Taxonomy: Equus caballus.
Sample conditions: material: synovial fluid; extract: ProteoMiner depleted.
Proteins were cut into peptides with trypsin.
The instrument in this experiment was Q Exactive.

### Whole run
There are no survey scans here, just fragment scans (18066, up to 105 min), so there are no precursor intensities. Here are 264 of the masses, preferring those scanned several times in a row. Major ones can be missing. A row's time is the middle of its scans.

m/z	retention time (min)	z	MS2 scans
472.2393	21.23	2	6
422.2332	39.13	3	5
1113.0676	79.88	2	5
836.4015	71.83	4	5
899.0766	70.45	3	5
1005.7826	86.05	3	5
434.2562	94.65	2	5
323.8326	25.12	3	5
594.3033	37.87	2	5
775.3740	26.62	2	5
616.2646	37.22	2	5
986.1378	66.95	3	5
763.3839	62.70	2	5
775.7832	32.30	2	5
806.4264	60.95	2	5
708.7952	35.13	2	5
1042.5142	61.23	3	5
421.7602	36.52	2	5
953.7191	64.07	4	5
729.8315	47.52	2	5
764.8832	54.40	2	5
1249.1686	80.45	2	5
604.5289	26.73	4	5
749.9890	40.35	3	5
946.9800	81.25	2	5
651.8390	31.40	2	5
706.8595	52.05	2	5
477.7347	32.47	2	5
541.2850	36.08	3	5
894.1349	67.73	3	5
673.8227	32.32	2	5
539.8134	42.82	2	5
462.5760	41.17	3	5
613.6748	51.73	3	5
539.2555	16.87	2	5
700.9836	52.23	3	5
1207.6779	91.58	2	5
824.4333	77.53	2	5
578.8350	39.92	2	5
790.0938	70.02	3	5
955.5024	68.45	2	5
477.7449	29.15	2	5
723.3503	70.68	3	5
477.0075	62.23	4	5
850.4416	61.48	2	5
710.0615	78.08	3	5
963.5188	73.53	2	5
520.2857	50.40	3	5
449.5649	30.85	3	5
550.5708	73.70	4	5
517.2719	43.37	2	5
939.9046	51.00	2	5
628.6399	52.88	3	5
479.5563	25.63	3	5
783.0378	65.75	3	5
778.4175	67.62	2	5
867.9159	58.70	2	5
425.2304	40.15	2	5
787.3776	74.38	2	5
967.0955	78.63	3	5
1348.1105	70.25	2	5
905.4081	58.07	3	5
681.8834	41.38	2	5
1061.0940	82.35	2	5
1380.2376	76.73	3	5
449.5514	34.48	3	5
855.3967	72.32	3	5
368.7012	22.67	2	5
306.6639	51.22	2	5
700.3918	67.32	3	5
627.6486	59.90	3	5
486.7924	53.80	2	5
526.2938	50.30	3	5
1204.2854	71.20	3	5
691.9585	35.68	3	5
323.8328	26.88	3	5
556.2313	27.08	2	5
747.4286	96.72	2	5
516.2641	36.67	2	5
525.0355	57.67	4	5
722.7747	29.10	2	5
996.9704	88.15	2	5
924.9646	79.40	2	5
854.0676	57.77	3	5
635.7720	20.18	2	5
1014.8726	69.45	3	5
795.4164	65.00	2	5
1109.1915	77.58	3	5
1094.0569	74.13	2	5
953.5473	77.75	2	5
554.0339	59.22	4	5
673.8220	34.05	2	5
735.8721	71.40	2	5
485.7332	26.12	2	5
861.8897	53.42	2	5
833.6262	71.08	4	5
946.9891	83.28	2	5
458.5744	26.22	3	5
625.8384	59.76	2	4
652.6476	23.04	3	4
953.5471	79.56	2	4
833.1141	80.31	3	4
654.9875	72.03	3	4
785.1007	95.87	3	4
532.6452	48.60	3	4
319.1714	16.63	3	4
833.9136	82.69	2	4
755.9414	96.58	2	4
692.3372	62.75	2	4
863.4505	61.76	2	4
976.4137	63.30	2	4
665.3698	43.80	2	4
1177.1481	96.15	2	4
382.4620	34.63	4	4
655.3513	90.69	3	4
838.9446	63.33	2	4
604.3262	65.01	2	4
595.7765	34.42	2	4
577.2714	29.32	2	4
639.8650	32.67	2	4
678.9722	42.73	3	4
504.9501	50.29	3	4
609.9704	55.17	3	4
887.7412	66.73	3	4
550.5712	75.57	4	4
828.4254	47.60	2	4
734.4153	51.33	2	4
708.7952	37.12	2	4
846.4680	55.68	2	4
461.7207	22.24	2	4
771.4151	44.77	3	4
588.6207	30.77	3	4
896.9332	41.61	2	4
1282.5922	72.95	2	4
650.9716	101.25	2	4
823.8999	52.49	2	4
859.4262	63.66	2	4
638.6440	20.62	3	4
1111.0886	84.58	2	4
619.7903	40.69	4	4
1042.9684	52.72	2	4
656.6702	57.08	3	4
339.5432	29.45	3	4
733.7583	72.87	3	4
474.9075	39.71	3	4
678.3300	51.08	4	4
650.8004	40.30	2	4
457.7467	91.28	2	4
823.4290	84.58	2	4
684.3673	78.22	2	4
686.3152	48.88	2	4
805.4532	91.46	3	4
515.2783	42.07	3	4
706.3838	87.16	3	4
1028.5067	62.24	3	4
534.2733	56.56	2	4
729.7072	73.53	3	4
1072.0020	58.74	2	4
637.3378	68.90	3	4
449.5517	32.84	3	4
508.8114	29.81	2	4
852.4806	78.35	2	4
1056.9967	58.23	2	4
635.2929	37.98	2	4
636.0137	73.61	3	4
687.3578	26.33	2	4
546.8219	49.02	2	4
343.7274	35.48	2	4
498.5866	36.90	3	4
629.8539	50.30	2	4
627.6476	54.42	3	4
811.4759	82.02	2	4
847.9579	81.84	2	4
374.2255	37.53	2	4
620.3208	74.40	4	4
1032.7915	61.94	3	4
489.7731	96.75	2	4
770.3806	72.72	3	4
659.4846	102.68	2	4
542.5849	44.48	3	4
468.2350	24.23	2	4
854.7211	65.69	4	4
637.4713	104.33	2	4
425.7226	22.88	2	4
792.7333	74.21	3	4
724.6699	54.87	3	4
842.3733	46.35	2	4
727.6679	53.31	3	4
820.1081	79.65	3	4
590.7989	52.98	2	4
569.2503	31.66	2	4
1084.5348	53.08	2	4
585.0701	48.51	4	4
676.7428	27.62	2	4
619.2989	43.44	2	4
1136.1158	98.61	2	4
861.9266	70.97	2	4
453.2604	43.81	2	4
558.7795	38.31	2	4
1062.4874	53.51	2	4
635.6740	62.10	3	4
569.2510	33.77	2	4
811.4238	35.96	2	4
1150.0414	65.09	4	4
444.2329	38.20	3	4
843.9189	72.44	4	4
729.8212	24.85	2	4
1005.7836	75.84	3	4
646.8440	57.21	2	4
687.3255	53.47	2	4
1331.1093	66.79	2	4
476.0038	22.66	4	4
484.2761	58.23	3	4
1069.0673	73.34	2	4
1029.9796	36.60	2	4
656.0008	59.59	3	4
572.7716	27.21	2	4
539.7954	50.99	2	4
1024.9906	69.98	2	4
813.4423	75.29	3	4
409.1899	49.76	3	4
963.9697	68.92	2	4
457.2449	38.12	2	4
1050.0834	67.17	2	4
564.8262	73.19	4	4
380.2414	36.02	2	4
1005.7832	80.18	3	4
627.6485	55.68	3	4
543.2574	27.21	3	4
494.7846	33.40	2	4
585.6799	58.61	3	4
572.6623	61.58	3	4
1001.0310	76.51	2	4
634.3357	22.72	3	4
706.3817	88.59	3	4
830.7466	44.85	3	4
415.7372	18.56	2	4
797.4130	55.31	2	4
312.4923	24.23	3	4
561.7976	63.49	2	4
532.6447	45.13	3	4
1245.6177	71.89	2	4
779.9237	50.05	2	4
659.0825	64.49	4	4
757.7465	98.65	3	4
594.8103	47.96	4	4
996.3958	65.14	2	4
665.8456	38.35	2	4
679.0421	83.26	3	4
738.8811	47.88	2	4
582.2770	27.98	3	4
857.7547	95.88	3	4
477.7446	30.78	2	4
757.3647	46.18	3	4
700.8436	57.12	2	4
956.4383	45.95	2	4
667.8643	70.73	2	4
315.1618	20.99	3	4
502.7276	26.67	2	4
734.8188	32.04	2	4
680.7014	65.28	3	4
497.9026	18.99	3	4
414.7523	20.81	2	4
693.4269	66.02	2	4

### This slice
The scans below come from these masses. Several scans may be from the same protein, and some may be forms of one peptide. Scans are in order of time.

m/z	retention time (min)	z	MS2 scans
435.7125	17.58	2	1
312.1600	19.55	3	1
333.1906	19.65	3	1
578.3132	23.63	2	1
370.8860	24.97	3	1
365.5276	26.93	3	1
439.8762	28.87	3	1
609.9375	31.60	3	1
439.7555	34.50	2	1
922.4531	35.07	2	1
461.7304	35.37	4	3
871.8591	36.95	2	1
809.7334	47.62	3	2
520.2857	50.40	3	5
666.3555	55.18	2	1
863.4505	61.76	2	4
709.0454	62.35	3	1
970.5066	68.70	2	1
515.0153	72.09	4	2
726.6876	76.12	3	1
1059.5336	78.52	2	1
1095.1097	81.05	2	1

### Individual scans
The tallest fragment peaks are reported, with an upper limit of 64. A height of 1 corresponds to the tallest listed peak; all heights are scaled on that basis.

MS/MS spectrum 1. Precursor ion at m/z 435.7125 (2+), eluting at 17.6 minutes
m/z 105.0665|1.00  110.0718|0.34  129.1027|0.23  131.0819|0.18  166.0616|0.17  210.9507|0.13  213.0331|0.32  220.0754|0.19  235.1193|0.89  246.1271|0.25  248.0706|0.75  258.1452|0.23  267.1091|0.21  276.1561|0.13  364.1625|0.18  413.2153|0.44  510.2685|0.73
Match: SC[Carbamidomethyl]IPHEK [high]
From: Vitamin K-dependent protein Z (PROZ, F6SR87)
Ions assigned: y2 +EK = 276.1561, y3 +H = 413.2153, y4 +P = 510.2685, b2 +SC[Carbamidomethyl] = 248.0706, y1-H2O = 129.1027, y2-H2O = 258.1452, a2 = 220.0754, int(PH) = 235.1193, int(HE) = 267.1091, int(PHE) = 364.1625, imm(H) = 110.0718

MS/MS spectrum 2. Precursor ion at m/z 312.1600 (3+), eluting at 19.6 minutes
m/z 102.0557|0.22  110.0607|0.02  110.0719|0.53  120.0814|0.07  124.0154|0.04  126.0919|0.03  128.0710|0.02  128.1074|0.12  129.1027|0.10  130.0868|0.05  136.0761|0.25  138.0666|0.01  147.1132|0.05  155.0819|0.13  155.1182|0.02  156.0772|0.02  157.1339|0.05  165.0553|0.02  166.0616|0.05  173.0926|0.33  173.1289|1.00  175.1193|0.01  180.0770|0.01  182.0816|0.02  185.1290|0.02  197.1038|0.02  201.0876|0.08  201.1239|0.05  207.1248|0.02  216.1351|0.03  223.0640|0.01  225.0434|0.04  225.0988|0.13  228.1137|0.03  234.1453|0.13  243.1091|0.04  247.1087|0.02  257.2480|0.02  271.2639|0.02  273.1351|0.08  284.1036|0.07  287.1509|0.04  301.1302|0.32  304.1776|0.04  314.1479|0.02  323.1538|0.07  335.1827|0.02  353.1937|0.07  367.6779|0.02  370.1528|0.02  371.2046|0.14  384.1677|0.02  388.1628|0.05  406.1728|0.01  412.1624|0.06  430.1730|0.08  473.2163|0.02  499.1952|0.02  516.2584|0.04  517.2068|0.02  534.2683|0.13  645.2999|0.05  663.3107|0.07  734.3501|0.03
Match: SLAEYHSK [high]
From: Apolipoprotein A-I (APOA1, A0A9L0RR06)
Ions assigned: y1 +K = 147.1132, y2 +S = 234.1453, y3 +H = 371.2046, y4 +Y = 534.2683, y5 +E = 663.3107, y6 +A = 734.3501, y6++ = 367.6779, b2 +SL = 201.1239, y1-H2O = 129.1027, y1-NH3 = 130.0868, y2-H2O = 216.1351, y3-H2O = 353.1937, y4-H2O = 516.2584, y5-H2O = 645.2999, y5-H2O++ = 323.1538, a2 = 173.1289, int(LA-CO) = 157.1339, int(AE-CO) = 173.0926, int(LA) = 185.1290, int(HS-CO) = 197.1038, int(AE) = 201.0876, int(HS) = 225.0988, int(YH-CO) = 273.1351, int(YH) = 301.1302, int(YHS-H2O) = 370.1528, int(YHS) = 388.1628, int(EYH-H2O) = 412.1624, int(EYH) = 430.1730, int(EYHS) = 517.2068, imm(E) = 102.0557, imm(H) = 110.0719, imm(Y) = 136.0761

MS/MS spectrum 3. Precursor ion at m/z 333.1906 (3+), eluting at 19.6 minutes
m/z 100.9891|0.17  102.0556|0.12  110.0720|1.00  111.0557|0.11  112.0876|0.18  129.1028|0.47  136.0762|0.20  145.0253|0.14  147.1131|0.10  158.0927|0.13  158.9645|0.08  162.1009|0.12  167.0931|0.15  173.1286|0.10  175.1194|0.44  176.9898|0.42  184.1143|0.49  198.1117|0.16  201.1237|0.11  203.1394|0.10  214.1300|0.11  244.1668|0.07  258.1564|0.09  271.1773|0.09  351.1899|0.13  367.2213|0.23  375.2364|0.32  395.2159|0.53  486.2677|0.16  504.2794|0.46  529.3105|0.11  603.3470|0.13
Match: RTHVESLR [high]
From: Apolipoprotein A-I (APOA1, A0A9L0RR06)
Ions assigned: y1 +R = 175.1194, y3 +SL = 375.2364, y4 +E = 504.2794, y5 +V = 603.3470, b2 +RT = 258.1564, b3 +H = 395.2159, b3++ = 198.1117, y1-NH3 = 158.0927, y2-NH3 = 271.1773, y4-H2O = 486.2677, a3 = 367.2213, int(SL-CO) = 173.1286, int(SL) = 201.1237, imm(E) = 102.0556, imm(H) = 110.0720, imm(R-NH3) = 112.0876

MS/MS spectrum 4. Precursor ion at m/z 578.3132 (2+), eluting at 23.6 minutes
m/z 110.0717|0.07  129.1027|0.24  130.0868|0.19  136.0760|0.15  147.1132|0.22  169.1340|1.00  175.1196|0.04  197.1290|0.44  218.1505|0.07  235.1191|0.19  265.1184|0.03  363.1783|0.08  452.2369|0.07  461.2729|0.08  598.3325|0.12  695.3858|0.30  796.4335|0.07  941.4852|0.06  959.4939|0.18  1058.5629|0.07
Match: PVYTPHQSVK [high]
From: Complement C5 (C5, A0A9L0RMF3)
Ions assigned: y1 +K = 147.1132, y4 +QSV = 461.2729, y5 +H = 598.3325, y6 +P = 695.3858, y7 +T = 796.4335, y8 +Y = 959.4939, y9 +V = 1058.5629, b2 +PV = 197.1290, y1-H2O = 129.1027, y1-NH3 = 130.0868, y8-H2O = 941.4852, a2 = 169.1340, int(PH) = 235.1191, int(YT) = 265.1184, int(PHQ) = 363.1783, imm(H) = 110.0717, imm(Y) = 136.0760

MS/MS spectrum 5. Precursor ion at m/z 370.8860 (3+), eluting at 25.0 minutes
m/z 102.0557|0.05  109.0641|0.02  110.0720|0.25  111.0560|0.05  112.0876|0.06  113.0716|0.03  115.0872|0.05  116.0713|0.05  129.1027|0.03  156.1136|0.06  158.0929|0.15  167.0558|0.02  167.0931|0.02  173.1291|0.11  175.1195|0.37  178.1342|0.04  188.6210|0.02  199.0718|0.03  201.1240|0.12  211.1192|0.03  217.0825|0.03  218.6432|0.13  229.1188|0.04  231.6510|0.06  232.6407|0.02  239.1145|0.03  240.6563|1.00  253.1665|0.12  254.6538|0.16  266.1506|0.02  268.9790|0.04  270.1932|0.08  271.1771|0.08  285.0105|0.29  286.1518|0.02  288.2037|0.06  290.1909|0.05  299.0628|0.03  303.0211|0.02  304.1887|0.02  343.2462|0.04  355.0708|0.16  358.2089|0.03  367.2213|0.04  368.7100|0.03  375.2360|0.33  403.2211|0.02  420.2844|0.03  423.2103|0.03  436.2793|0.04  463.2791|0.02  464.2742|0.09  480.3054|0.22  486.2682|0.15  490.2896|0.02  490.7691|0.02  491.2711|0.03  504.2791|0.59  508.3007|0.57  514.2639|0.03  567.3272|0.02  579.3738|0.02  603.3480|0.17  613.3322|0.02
Compared with scan 3, the neutral mass is about 113.09 Da heavier. Shared peaks include that scan's y1, y3, y4 and y5. Shifted by that mass, divided by the ion's charge: scan 3's b3 to 508.3007 (b4 here), b3++ to 254.6538 (b4++ here).
Match: LRTHVESLR [high]
From: Apolipoprotein A-I (APOA1, A0A9L0RR06)
Ions assigned: y1 +R = 175.1195, y2 +L = 288.2037, y3 +S = 375.2360, y4 +E = 504.2791, y5 +V = 603.3480, b2 +LR = 270.1932, b4 +TH = 508.3007, b4++ = 254.6538, b5++ +V = 304.1887, b6++ +E = 368.7100, y1-NH3 = 158.0929, y2-NH3 = 271.1771, y3-NH3 = 358.2089, y4-H2O = 486.2682, y8-NH3++ = 490.7691, b2-NH3 = 253.1665, b4-H2O = 490.2896, b4-NH3 = 491.2711, b7-H2O++ = 403.2211, a3 = 343.2462, a4 = 480.3054, int(SL-CO) = 173.1291, int(ES-H2O) = 199.0718, int(SL) = 201.1240, int(TH-CO) = 211.1192, int(ES) = 217.0825, int(VE) = 229.1188, int(TH) = 239.1145, imm(E) = 102.0557, imm(H) = 110.0720, imm(R-NH3) = 112.0876

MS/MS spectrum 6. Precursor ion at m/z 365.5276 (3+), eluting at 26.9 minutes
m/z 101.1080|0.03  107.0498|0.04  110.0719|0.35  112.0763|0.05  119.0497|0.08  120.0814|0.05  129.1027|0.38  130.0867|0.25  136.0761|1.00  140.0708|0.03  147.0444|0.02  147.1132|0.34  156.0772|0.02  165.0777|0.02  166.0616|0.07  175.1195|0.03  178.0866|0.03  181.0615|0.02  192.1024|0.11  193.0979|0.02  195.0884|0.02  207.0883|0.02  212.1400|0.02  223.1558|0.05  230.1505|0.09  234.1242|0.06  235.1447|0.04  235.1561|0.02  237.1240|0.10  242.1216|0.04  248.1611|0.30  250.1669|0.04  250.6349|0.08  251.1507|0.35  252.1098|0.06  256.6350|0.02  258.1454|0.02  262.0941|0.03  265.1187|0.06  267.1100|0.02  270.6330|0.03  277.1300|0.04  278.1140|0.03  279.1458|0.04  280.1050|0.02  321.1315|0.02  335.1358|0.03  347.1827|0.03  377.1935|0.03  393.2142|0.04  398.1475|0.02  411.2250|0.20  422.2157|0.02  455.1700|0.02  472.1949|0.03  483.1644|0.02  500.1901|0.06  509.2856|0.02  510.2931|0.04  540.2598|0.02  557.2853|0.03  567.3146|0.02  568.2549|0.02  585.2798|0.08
Match: LHNYGVYTK [high]
From: Vitamin K-dependent protein C (PROC, A0A3Q2HDL4)
Ions assigned: y1 +K = 147.1132, y2 +T = 248.1611, y3 +Y = 411.2250, y4 +V = 510.2931, y5 +G = 567.3146, b2 +LH = 251.1507, b5 +NYG = 585.2798, y1-H2O = 129.1027, y1-NH3 = 130.0867, y2-H2O = 230.1505, y3-H2O = 393.2142, b3-H2O = 347.1827, b5-NH3 = 568.2549, a2 = 223.1558, a5 = 557.2853, int(YT-CO) = 237.1240, int(HN) = 252.1098, int(YT) = 265.1187, int(NY) = 278.1140, int(NYG) = 335.1358, int(HNYG) = 472.1949, imm(K) = 101.1080, imm(H) = 110.0719, imm(Y) = 136.0761

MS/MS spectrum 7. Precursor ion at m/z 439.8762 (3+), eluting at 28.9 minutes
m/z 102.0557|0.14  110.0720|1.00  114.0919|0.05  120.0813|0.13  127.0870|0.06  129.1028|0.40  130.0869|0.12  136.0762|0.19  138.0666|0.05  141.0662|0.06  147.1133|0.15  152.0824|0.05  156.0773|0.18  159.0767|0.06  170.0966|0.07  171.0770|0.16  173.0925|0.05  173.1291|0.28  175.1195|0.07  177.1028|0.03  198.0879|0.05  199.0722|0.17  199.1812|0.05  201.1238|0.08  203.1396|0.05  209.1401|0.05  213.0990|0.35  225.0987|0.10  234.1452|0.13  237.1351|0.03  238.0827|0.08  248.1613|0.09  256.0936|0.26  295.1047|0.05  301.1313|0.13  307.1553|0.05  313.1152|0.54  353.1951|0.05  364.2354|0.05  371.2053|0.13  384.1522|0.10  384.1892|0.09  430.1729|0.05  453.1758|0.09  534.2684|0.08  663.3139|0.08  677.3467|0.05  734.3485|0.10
Relative to scan 2, the neutral mass is about 383.15 Da heavier. Shared peaks include scan 2's y1, y2, y3, y4, y5 and y6.
Match: [Delta:H(2)C(2)]-DGGGASLAEYHSK [fairly high]
From: Apolipoprotein A-I (APOA1, A0A9L0RR06)
Ions assigned: y1 +K = 147.1133, y2 +S = 234.1452, y3 +H = 371.2053, y4 +Y = 534.2684, y5 +E = 663.3139, y6 +A = 734.3485, b2 +[Delta:H(2)C(2)]-DG = 199.0722, b3 +G = 256.0936, b4 +G = 313.1152, b5 +A = 384.1522, y1-H2O = 129.1028, y1-NH3 = 130.0869, y3-H2O = 353.1951, y3-H2O++ = 177.1028, b3-H2O = 238.0827, b4-H2O = 295.1047, b6-H2O = 453.1758, a2 = 171.0770, int(AS-H2O) = 141.0662, int(AS) = 159.0767, int(SL-CO) = 173.1291, int(SL) = 201.1238, int(HS) = 225.0987, int(YH) = 301.1313, int(EYH) = 430.1729, imm(E) = 102.0557, imm(H) = 110.0720, imm(Y) = 136.0762

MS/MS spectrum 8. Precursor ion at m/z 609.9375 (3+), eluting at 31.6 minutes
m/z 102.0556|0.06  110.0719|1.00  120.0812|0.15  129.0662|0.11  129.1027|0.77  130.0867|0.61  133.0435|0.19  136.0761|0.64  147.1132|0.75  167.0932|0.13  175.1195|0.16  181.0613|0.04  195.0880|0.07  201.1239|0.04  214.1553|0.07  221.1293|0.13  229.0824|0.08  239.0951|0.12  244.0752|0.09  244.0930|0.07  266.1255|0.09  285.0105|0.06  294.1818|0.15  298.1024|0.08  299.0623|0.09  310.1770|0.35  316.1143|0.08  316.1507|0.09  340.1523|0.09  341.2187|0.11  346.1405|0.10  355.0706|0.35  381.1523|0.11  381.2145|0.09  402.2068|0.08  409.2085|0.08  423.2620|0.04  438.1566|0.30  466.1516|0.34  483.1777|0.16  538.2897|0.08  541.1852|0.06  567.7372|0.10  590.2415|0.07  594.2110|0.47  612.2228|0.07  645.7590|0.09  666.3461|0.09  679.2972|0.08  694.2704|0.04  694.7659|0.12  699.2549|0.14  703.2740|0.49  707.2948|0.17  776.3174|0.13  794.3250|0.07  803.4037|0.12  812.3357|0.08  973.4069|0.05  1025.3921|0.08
Match: [Gln->pyro-Glu]-QC[Carbamidomethyl]GHQISAC[Carbamidomethyl]HQDIYK [high]
From: Kallikrein B1 (KLKB1, A0A9L0S4R5)
Ions assigned: y1 +K = 147.1132, y2 +Y = 310.1770, y3 +I = 423.2620, y4 +D = 538.2897, y5 +Q = 666.3461, y6 +H = 803.4037, y6++ = 402.2068, b4 = 466.1516, b5 +Q = 594.2110, b6 +I = 707.2948, b7 +S = 794.3250, b9 +AC[Carbamidomethyl] = 1025.3921, b11++ +HQ = 645.7590, b12++ +D = 703.2740, y1-H2O = 129.1027, y1-NH3 = 130.0867, b7-H2O = 776.3174, b12-H2O++ = 694.2704, b12-NH3++ = 694.7659, a2 = 244.0752, a4 = 438.1566, a6 = 679.2972, int(GH-CO) = 167.0932, int(GH) = 195.0880, int(IS) = 201.1239, int(QD) = 244.0930, int(HQ) = 266.1255, int(HQD) = 381.1523, int(C[Carbamidomethyl]GHQ) = 483.1777, int(C[Carbamidomethyl]HQD) = 541.1852, imm(H) = 110.0719, imm(C(cam)) = 133.0435, imm(Y) = 136.0761

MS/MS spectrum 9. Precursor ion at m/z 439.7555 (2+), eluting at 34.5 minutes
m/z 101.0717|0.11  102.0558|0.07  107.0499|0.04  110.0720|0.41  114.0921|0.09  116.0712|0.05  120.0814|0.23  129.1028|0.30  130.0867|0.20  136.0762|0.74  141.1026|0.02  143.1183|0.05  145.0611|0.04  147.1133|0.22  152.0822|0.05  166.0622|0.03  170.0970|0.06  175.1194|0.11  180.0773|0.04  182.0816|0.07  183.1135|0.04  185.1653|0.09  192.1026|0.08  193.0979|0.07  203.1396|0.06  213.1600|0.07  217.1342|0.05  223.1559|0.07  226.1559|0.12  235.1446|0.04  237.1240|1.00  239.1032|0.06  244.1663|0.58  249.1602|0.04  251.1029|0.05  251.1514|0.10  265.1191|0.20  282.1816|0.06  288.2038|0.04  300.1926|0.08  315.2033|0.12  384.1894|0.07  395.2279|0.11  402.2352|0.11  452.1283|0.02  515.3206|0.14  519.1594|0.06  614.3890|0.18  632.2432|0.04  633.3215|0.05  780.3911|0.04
Match: TYVISAPK [high]
From: Complement C5 (C5, A0A9L0RMF3)
Ions assigned: y1 +K = 147.1133, y2 +P = 244.1663, y3 +A = 315.2033, y4 +S = 402.2352, y5 +I = 515.3206, y6 +V = 614.3890, b2 +TY = 265.1191, y1-H2O = 129.1028, y1-NH3 = 130.0867, y2-H2O = 226.1559, y5-H2O++ = 249.1602, a2 = 237.1240, int(VI-CO) = 185.1653, int(VI) = 213.1600, int(VIS-H2O) = 282.1816, int(VIS) = 300.1926, imm(Y) = 136.0762

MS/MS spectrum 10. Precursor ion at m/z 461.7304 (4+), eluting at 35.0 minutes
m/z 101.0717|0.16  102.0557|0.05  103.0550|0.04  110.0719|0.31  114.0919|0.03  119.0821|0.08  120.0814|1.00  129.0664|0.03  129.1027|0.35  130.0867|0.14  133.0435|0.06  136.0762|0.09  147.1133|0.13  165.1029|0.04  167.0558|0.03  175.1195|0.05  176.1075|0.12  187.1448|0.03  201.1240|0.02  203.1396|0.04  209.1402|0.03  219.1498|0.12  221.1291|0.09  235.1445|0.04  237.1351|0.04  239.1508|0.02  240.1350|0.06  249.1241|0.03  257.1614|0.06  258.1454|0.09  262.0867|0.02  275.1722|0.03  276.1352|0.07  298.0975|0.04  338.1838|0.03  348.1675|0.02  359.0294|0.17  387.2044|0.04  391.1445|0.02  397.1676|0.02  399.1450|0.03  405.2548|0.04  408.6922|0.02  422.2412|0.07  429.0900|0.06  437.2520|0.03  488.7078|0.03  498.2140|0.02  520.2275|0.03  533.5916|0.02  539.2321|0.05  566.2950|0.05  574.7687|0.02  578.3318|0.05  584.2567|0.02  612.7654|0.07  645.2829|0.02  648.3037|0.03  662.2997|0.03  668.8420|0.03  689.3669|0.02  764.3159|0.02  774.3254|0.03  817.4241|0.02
Match: VFTC[Carbamidomethyl]HVEHQQGVFQK [high]
From: Ig mu chain C region (IGHM, A0A3Q2H908)
Ions assigned: y1 +K = 147.1133, y2 +Q = 275.1722, y3 +F = 422.2412, y5 +GV = 578.3318, y11++ = 668.8420, b5 = 645.2829, b11++ = 662.2997, y1-H2O = 129.1027, y1-NH3 = 130.0867, y2-H2O = 257.1614, y2-NH3 = 258.1454, y6-NH3 = 689.3669, y7-NH3 = 817.4241, a2 = 219.1498, int(HV-CO) = 209.1402, int(FT-CO) = 221.1291, int(HV) = 237.1351, int(FT) = 249.1241, int(TC[Carbamidomethyl]) = 262.0867, int(FQ) = 276.1352, int(C[Carbamidomethyl]H) = 298.0975, int(C[Carbamidomethyl]HV) = 397.1676, int(TC[Carbamidomethyl]H) = 399.1450, int(TC[Carbamidomethyl]HV) = 498.2140, imm(Q) = 101.0717, imm(E) = 102.0557, imm(H) = 110.0719, imm(F) = 120.0814, imm(C(cam)) = 133.0435

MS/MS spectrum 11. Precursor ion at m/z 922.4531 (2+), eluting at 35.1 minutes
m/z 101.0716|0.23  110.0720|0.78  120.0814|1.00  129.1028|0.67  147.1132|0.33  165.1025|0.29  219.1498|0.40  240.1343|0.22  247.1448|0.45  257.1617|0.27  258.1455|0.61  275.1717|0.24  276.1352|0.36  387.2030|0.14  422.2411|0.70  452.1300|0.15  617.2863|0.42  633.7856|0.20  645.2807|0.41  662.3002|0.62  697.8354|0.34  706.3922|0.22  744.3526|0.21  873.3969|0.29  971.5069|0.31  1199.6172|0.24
The same neutral mass as scan 10, at another charge and at about the same time. Shared peaks include that scan's b5, b11++, y1, y2 and y3.
Match: VFTC[Carbamidomethyl]HVEHQQGVFQK [high]
From: Ig mu chain C region (IGHM, A0A3Q2H908)
Ions assigned: y1 +K = 147.1132, y2 +Q = 275.1717, y3 +F = 422.2411, y6 +QGV = 706.3922, y8 +HQ = 971.5069, y10 +VE = 1199.6172, b2 +VF = 247.1448, b5 +TC[Carbamidomethyl]H = 645.2807, b6 +V = 744.3526, b7 +E = 873.3969, b10++ +HQQ = 633.7856, b11++ +G = 662.3002, y1-H2O = 129.1028, y2-H2O = 257.1617, y2-NH3 = 258.1455, a2 = 219.1498, a5 = 617.2863, int(FQ) = 276.1352, imm(Q) = 101.0716, imm(H) = 110.0720, imm(F) = 120.0814

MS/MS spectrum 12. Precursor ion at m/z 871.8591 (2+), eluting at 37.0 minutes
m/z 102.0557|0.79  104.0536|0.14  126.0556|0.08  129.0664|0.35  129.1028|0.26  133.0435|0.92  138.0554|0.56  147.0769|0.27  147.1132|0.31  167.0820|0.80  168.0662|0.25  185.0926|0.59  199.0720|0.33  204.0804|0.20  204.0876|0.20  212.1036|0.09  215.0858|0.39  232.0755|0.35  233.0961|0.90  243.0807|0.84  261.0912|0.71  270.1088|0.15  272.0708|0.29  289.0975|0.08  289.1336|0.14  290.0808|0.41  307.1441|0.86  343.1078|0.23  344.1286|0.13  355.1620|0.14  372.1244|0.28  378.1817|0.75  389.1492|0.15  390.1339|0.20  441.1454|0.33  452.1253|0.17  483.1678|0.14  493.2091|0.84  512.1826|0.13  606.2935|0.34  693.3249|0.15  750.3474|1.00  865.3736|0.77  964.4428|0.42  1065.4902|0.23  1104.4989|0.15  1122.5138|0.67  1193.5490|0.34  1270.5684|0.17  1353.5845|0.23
Match: EMEC[Carbamidomethyl]AGTVDGSIDAC[Carbamidomethyl]K [high]
From: Complement factor I (CFI, A0A9L0RE17)
Ions assigned: y1 +K = 147.1132, y2 +C[Carbamidomethyl] = 307.1441, y3 +A = 378.1817, y4 +D = 493.2091, y5 +I = 606.2935, y6 +S = 693.3249, y7 +G = 750.3474, y8 +D = 865.3736, y9 +V = 964.4428, y10 +T = 1065.4902, y11 +G = 1122.5138, y12 +A = 1193.5490, y13 +C[Carbamidomethyl] = 1353.5845, b2 +EM = 261.0912, b3 +E = 390.1339, y1-H2O = 129.1028, y2-H2O = 289.1336, y11-H2O = 1104.4989, b2-H2O = 243.0807, b3-H2O = 372.1244, a1 = 102.0557, a2 = 233.0961, int(AG) = 129.0664, int(C[Carbamidomethyl]A-CO) = 204.0804, int(C[Carbamidomethyl]A) = 232.0755, int(EC[Carbamidomethyl]-H2O) = 272.0708, int(C[Carbamidomethyl]AG) = 289.0975, int(EC[Carbamidomethyl]) = 290.0808, imm(M) = 104.0536, imm(C(cam)) = 133.0435

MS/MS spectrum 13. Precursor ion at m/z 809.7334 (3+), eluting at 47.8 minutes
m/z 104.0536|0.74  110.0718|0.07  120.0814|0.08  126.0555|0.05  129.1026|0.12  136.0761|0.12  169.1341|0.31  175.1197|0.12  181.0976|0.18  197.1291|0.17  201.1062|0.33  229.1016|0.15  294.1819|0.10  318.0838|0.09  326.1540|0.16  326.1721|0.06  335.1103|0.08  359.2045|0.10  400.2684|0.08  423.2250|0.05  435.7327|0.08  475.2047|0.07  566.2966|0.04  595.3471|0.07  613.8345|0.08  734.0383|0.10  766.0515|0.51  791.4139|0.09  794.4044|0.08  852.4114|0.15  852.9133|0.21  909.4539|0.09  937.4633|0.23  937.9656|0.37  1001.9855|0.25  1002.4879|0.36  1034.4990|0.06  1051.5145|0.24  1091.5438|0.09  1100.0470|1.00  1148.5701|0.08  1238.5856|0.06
Match: MPPVEGIC[Carbamidomethyl]TSESLGVGPGGSRPSR [fairly high]
From: Complement C5 (C5, A0A9L0RMF3)
Ions assigned: y1 +R = 175.1197, y3 +PS = 359.2045, y9++ = 435.7327, y13++ = 613.8345, y17++ = 852.4114, y19++ +GI = 937.4633, y20++ +E = 1001.9855, y21++ +V = 1051.5145, y22++ +P = 1100.0470, y23++ +P = 1148.5701, y23+++ = 766.0515, b2 +MP = 229.1016, b3 +P = 326.1540, a2 = 201.1062, int(PV-CO) = 169.1341, int(PV) = 197.1291, int(PPV) = 294.1819, int(PVE) = 326.1721, int(PPVE) = 423.2250, imm(M) = 104.0536, y17++ isotope = 852.9133, y19++ isotope = 937.9656, y20++ isotope = 1002.4879

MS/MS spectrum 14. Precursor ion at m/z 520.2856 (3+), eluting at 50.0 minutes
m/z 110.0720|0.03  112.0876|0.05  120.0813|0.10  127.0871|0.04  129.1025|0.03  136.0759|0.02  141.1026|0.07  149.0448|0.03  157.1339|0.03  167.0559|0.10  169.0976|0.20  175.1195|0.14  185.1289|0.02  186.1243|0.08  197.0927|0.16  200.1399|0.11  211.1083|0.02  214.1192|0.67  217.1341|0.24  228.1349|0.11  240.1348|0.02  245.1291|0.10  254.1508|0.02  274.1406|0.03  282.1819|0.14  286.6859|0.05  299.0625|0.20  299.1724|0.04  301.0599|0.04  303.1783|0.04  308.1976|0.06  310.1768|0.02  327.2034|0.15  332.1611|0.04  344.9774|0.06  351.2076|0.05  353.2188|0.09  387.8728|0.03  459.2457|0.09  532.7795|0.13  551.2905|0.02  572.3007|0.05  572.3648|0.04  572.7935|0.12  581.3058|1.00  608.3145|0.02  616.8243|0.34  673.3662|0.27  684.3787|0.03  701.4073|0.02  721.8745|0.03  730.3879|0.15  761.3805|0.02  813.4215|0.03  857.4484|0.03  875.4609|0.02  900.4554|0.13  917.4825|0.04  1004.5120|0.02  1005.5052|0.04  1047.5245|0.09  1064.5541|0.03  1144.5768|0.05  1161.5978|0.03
Match: VNLAPFSEELRQR [high]
From: Apolipoprotein A-I (APOA1, A0A9L0RR06)
Ions assigned: y1 +R = 175.1195, y2 +Q = 303.1783, y4 +LR = 572.3648, y4++ = 286.6859, y5 +E = 701.4073, y5++ = 351.2076, y7 +SE = 917.4825, y7++ = 459.2457, y8 +F = 1064.5541, y8++ = 532.7795, y9 +P = 1161.5978, y9++ = 581.3058, y10++ +A = 616.8243, y11++ +L = 673.3662, y12++ +N = 730.3879, b2 +VN = 214.1192, b3 +L = 327.2034, y5-NH3 = 684.3787, y6-NH3 = 813.4215, y7-NH3 = 900.4554, y8-NH3 = 1047.5245, y9-NH3 = 1144.5768, y9-H2O++ = 572.3007, y9-NH3++ = 572.7935, y10-NH3++ = 608.3145, y12-NH3++ = 721.8745, b2-NH3 = 197.0927, b3-NH3 = 310.1768, a2 = 186.1243, int(AP-CO) = 141.1026, int(LA-CO) = 157.1339, int(AP) = 169.0976, int(LA) = 185.1289, int(NL-CO) = 200.1399, int(PF-CO) = 217.1341, int(NL) = 228.1349, int(PF) = 245.1291, int(LAP) = 282.1819, int(NLA) = 299.1724, int(PFS) = 332.1611, imm(R-NH3) = 112.0876, imm(F) = 120.0813

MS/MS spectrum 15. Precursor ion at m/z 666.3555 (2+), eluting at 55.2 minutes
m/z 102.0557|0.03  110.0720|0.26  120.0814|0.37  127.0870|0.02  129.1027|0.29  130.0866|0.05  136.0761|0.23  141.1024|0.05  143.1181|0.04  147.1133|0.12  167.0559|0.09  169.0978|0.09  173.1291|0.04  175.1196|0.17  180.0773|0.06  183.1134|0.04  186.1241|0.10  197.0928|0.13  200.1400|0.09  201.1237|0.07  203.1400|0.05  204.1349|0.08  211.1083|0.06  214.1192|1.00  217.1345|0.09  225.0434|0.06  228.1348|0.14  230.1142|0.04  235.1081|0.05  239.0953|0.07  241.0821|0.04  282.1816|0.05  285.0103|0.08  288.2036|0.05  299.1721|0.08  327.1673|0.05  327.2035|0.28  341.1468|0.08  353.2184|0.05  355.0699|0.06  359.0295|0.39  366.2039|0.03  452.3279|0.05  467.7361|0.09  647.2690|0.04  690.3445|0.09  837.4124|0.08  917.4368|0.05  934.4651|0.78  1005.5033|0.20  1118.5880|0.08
Match: VNLAPFSE[Carbamidomethyl]ELR [low]; else VNLAPFSEE[Carbamidomethyl]LR [very low]
Same sequence; the site is what is uncertain.
From: Apolipoprotein A-I (APOA1, A0A9L0RR06), if the peptide is right
Ions assigned (first sequence): y1 +R = 175.1196, y2 +L = 288.2036, y5 +SE[Carbamidomethyl]E = 690.3445, y6 +F = 837.4124, y7 +P = 934.4651, y7++ = 467.7361, y8 +A = 1005.5033, y9 +L = 1118.5880, b2 +VN = 214.1192, b3 +L = 327.2035, y7-NH3 = 917.4368, b2-NH3 = 197.0928, a2 = 186.1241, int(AP-CO) = 141.1024, int(AP) = 169.0978, int(NL-CO) = 200.1400, int(NL) = 228.1348, int(FS) = 235.1081, int(LAP) = 282.1816, int(NLA) = 299.1721, int(PFSE[Carbamidomethyl]E) = 647.2690, imm(E) = 102.0557, imm(F) = 120.0814

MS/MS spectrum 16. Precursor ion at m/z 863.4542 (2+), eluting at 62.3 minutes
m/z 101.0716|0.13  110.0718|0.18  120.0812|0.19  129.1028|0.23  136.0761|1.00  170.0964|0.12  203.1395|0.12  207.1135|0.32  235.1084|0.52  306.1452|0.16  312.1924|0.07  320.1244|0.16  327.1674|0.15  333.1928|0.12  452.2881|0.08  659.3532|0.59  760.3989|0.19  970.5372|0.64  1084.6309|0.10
Match: YAASSYLPLTPTQWK [fairly high]
From: Immmunoglobulin lambda light chain variable region (IGL, A0A0A1E6A2)
Ions assigned: y2 +WK = 333.1928, y5 +PTQ = 659.3532, y6 +T = 760.3989, y8 +PL = 970.5372, b2 +YA = 235.1084, b3 +A = 306.1452, y1-H2O = 129.1028, a2 = 207.1135, int(PLT) = 312.1924, int(PTQ) = 327.1674, imm(Q) = 101.0716, imm(Y) = 136.0761

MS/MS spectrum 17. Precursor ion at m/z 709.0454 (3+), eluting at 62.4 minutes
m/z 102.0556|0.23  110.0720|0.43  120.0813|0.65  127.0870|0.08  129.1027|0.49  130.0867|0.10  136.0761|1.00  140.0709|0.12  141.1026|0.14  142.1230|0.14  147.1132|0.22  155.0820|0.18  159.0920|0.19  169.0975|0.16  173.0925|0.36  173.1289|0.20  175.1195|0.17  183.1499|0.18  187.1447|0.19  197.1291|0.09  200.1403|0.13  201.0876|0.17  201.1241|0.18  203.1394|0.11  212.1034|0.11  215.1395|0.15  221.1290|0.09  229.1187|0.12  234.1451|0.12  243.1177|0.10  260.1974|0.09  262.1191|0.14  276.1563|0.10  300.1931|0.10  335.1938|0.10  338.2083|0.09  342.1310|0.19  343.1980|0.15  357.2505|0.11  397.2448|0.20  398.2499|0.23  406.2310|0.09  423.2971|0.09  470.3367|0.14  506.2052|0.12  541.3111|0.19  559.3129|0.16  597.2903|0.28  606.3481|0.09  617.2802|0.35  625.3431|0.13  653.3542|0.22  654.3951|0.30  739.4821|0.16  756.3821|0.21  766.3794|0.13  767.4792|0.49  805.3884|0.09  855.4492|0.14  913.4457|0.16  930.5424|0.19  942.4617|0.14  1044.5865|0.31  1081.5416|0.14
Match: [Carbamidomethyl]-VRVELLYNPAFC[Carbamidomethyl]SLATSK [low]; else VRVE[Carbamidomethyl]LLYNPAFC[Carbamidomethyl]SLATSK [very low]
Same sequence; the site is what is uncertain.
From: Complement C3 (C3, A0A9L0RG95), if the peptide is right
Ions assigned (first sequence): y1 +K = 147.1132, y2 +S = 234.1451, y3 +T = 335.1938, y4 +A = 406.2310, y6 +SL = 606.3481, y7 +C[Carbamidomethyl] = 766.3794, y8 +F = 913.4457, y10 +PA = 1081.5416, b4 = 541.3111, b5 +L = 654.3951, b6 +L = 767.4792, b7 +Y = 930.5424, b8 +N = 1044.5865, y1-NH3 = 130.0867, a1 = 129.1027, a6 = 739.4821, int(PA-CO) = 141.1026, int(AT-H2O) = 155.0820, int(PA) = 169.0975, int(AT) = 173.0925, int(SL-CO) = 173.1289, int(SL) = 201.1241, int(NP) = 212.1034, int(VE) = 229.1187, imm(E) = 102.0556, imm(F) = 120.0813, imm(Y) = 136.0761

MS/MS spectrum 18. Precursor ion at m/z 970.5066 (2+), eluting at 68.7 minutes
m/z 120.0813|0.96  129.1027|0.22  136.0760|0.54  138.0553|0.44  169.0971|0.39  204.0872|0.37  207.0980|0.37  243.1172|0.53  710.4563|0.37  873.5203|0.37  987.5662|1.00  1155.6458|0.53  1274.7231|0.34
Match: VRVELLYNPAFC[Carbamidomethyl]SLATS [fairly high]
From: Complement C3 (C3, A0A9L0RG95)
Ions assigned: y2 +TS = 207.0980, b6 = 710.4563, b7 +Y = 873.5203, b8 +N = 987.5662, b10 +PA = 1155.6458, int(PA) = 169.0971, imm(F) = 120.0813, imm(Y) = 136.0760

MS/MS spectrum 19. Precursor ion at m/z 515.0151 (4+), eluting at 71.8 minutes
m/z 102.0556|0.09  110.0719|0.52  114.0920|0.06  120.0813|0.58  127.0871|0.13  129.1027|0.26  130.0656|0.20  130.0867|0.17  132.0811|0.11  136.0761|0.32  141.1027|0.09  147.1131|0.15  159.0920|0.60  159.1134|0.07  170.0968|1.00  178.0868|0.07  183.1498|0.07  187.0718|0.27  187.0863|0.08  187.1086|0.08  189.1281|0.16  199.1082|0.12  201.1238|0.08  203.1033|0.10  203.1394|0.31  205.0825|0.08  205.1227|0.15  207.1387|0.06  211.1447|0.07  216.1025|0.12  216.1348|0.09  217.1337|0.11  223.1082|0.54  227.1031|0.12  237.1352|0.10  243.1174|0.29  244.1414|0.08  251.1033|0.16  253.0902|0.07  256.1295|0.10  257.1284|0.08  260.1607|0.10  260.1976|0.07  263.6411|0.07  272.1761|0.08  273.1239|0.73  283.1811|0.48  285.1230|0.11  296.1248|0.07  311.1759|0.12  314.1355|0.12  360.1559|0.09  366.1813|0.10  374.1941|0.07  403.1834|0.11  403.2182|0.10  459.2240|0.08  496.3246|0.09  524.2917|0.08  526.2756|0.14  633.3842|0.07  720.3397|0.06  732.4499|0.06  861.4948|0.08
Match: SYFPESWLWEVHHVLK [high]
From: Complement C5 (C5, A0A9L0RMF3)
Ions assigned: y1 +K = 147.1131, y2 +L = 260.1976, y4 +HV = 496.3246, y5 +H = 633.3842, y6 +V = 732.4499, y7 +E = 861.4948, y8++ +W = 524.2917, b2 +SY = 251.1033, y1-H2O = 129.1027, y1-NH3 = 130.0867, a2 = 223.1082, int(PES-H2O) = 296.1248, int(PES) = 314.1355, int(VHH) = 374.1941, imm(E) = 102.0556, imm(H) = 110.0719, imm(F) = 120.0813, imm(Y) = 136.0761, imm(W) = 159.0920

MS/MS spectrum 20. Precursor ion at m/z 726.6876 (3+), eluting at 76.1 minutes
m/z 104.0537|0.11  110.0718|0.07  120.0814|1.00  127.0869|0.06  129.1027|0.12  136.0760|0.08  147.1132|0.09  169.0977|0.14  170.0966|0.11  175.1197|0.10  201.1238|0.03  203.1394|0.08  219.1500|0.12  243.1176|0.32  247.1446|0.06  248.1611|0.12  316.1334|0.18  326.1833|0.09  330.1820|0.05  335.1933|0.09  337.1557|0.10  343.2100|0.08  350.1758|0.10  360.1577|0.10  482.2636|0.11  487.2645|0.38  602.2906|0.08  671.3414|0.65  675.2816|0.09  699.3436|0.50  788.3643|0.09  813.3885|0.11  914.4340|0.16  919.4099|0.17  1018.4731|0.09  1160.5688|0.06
Match: PAM[Oxidation]PFDLMVFVTNPDGSPAR [fairly high]
From: Complement C3 (C3, A0A9L0RG95)
Ions assigned: y1 +R = 175.1197, y3 +PA = 343.2100, y5 +GS = 487.2645, y6 +D = 602.2906, y7 +P = 699.3436, y7++ = 350.1758, y8 +N = 813.3885, y9 +T = 914.4340, y11 +FV = 1160.5688, b2 +PA = 169.0977, b3 +M[Oxidation] = 316.1334, b6 +PFD = 675.2816, b7 +L = 788.3643, b8 +M = 919.4099, b9 +V = 1018.4731, y3-NH3 = 326.1833, int(VT) = 201.1238, int(VF-CO) = 219.1500, int(VF) = 247.1446, int(PFD) = 360.1577, imm(M) = 104.0537, imm(F) = 120.0814

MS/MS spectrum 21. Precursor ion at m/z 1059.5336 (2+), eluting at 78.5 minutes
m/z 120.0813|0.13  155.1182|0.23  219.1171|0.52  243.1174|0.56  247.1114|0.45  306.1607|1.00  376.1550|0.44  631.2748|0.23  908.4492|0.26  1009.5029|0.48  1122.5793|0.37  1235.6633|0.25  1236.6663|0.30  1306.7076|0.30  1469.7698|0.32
Match: M[Oxidation]VETTAYALLTSLSLSDMR [high]
From: Complement C5 (C5, A0A9L0RMF3)
Ions assigned: y2 +MR = 306.1607, y8 = 908.4492, y9 +T = 1009.5029, y10 +L = 1122.5793, y11 +L = 1235.6633, y12 +A = 1306.7076, y13 +Y = 1469.7698, b2 +M[Oxidation]V = 247.1114, b3 +E = 376.1550, b6-H2O = 631.2748, a2 = 219.1171, y11 isotope = 1236.6663

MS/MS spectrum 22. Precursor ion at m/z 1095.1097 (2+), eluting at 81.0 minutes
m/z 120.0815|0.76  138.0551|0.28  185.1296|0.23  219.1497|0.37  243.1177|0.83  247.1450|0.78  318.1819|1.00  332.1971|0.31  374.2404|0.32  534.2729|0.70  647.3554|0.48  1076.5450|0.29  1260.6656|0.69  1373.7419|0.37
Match: VFALASNLIAIDSQVLC[Carbamidomethyl]GAVK [fairly high]
From: Complement C3 (C3, A0A9L0RG95)
Ions assigned: y4 = 374.2404, y5 +C[Carbamidomethyl] = 534.2729, y6 +L = 647.3554, y10 = 1076.5450, y12 +AI = 1260.6656, y13 +I = 1373.7419, b2 +VF = 247.1450, b3 +A = 318.1819, a2 = 219.1497, int(AL) = 185.1296, int(FAL) = 332.1971, imm(F) = 120.0815

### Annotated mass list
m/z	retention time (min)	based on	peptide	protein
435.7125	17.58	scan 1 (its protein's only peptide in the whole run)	SC[Carbamidomethyl]IPHEK	PROZ (rests on one peptide)
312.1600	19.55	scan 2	SLAEYHSK	APOA1
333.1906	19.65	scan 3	RTHVESLR	APOA1
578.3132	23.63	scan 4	PVYTPHQSVK	Complement C5 (A0A9L0RMF3)
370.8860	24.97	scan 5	LRTHVESLR	APOA1
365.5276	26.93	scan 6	LHNYGVYTK	PROC
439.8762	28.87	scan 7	[Delta:H(2)C(2)]-DGGGASLAEYHSK	APOA1
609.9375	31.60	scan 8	[Gln->pyro-Glu]-QC[Carbamidomethyl]GHQISAC[Carbamidomethyl]HQDIYK	KLKB1
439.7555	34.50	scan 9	TYVISAPK	Complement C5 (A0A9L0RMF3)
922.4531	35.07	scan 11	VFTC[Carbamidomethyl]HVEHQQGVFQK	IGHM
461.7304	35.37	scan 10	VFTC[Carbamidomethyl]HVEHQQGVFQK	IGHM
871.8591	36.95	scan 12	EMEC[Carbamidomethyl]AGTVDGSIDAC[Carbamidomethyl]K	CFI
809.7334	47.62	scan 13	MPPVEGIC[Carbamidomethyl]TSESLGVGPGGSRPSR	Complement C5 (A0A9L0RMF3)
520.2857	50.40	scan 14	VNLAPFSEELRQR	APOA1
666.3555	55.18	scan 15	VNLAPFSE[Carbamidomethyl]ELR (only a guess)	APOA1, if the peptide is right
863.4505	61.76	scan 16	YAASSYLPLTPTQWK	IGL
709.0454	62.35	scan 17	[Carbamidomethyl]-VRVELLYNPAFC[Carbamidomethyl]SLATSK (uncertain)	Complement C3 (A0A9L0RG95), if the peptide is right
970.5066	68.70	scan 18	VRVELLYNPAFC[Carbamidomethyl]SLATS	Complement C3 (A0A9L0RG95)
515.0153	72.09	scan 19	SYFPESWLWEVHHVLK	Complement C5 (A0A9L0RMF3)
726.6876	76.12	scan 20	PAM[Oxidation]PFDLMVFVTNPDGSPAR	Complement C3 (A0A9L0RG95)
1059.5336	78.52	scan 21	M[Oxidation]VETTAYALLTSLSLSDMR	Complement C5 (A0A9L0RMF3)
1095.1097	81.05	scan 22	VFALASNLIAIDSQVLC[Carbamidomethyl]GAVK	Complement C3 (A0A9L0RG95)

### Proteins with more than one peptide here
- Scans 2, 3, 5, 7 and 14: 5 peptides of Apolipoprotein A-I (APOA1, A0A9L0RR06). These scans cover residues 160-181 and 191-203 of its 251 residues. Scan 15 may belong here too.
- Scans 4, 9, 13, 19 and 21: 5 peptides of Complement C5 (C5, A0A9L0RMF3). These scans cover residues 22-29, 133-142, 767-782, 859-882 and 1247-1265 of its 1679 residues.
- Scans 18, 20 and 22: 3 peptides of Complement C3 (C3, A0A9L0RG95). These scans cover residues 439-458, 935-951 and 1158-1178 of its 1736 residues. Scan 17 may belong here too.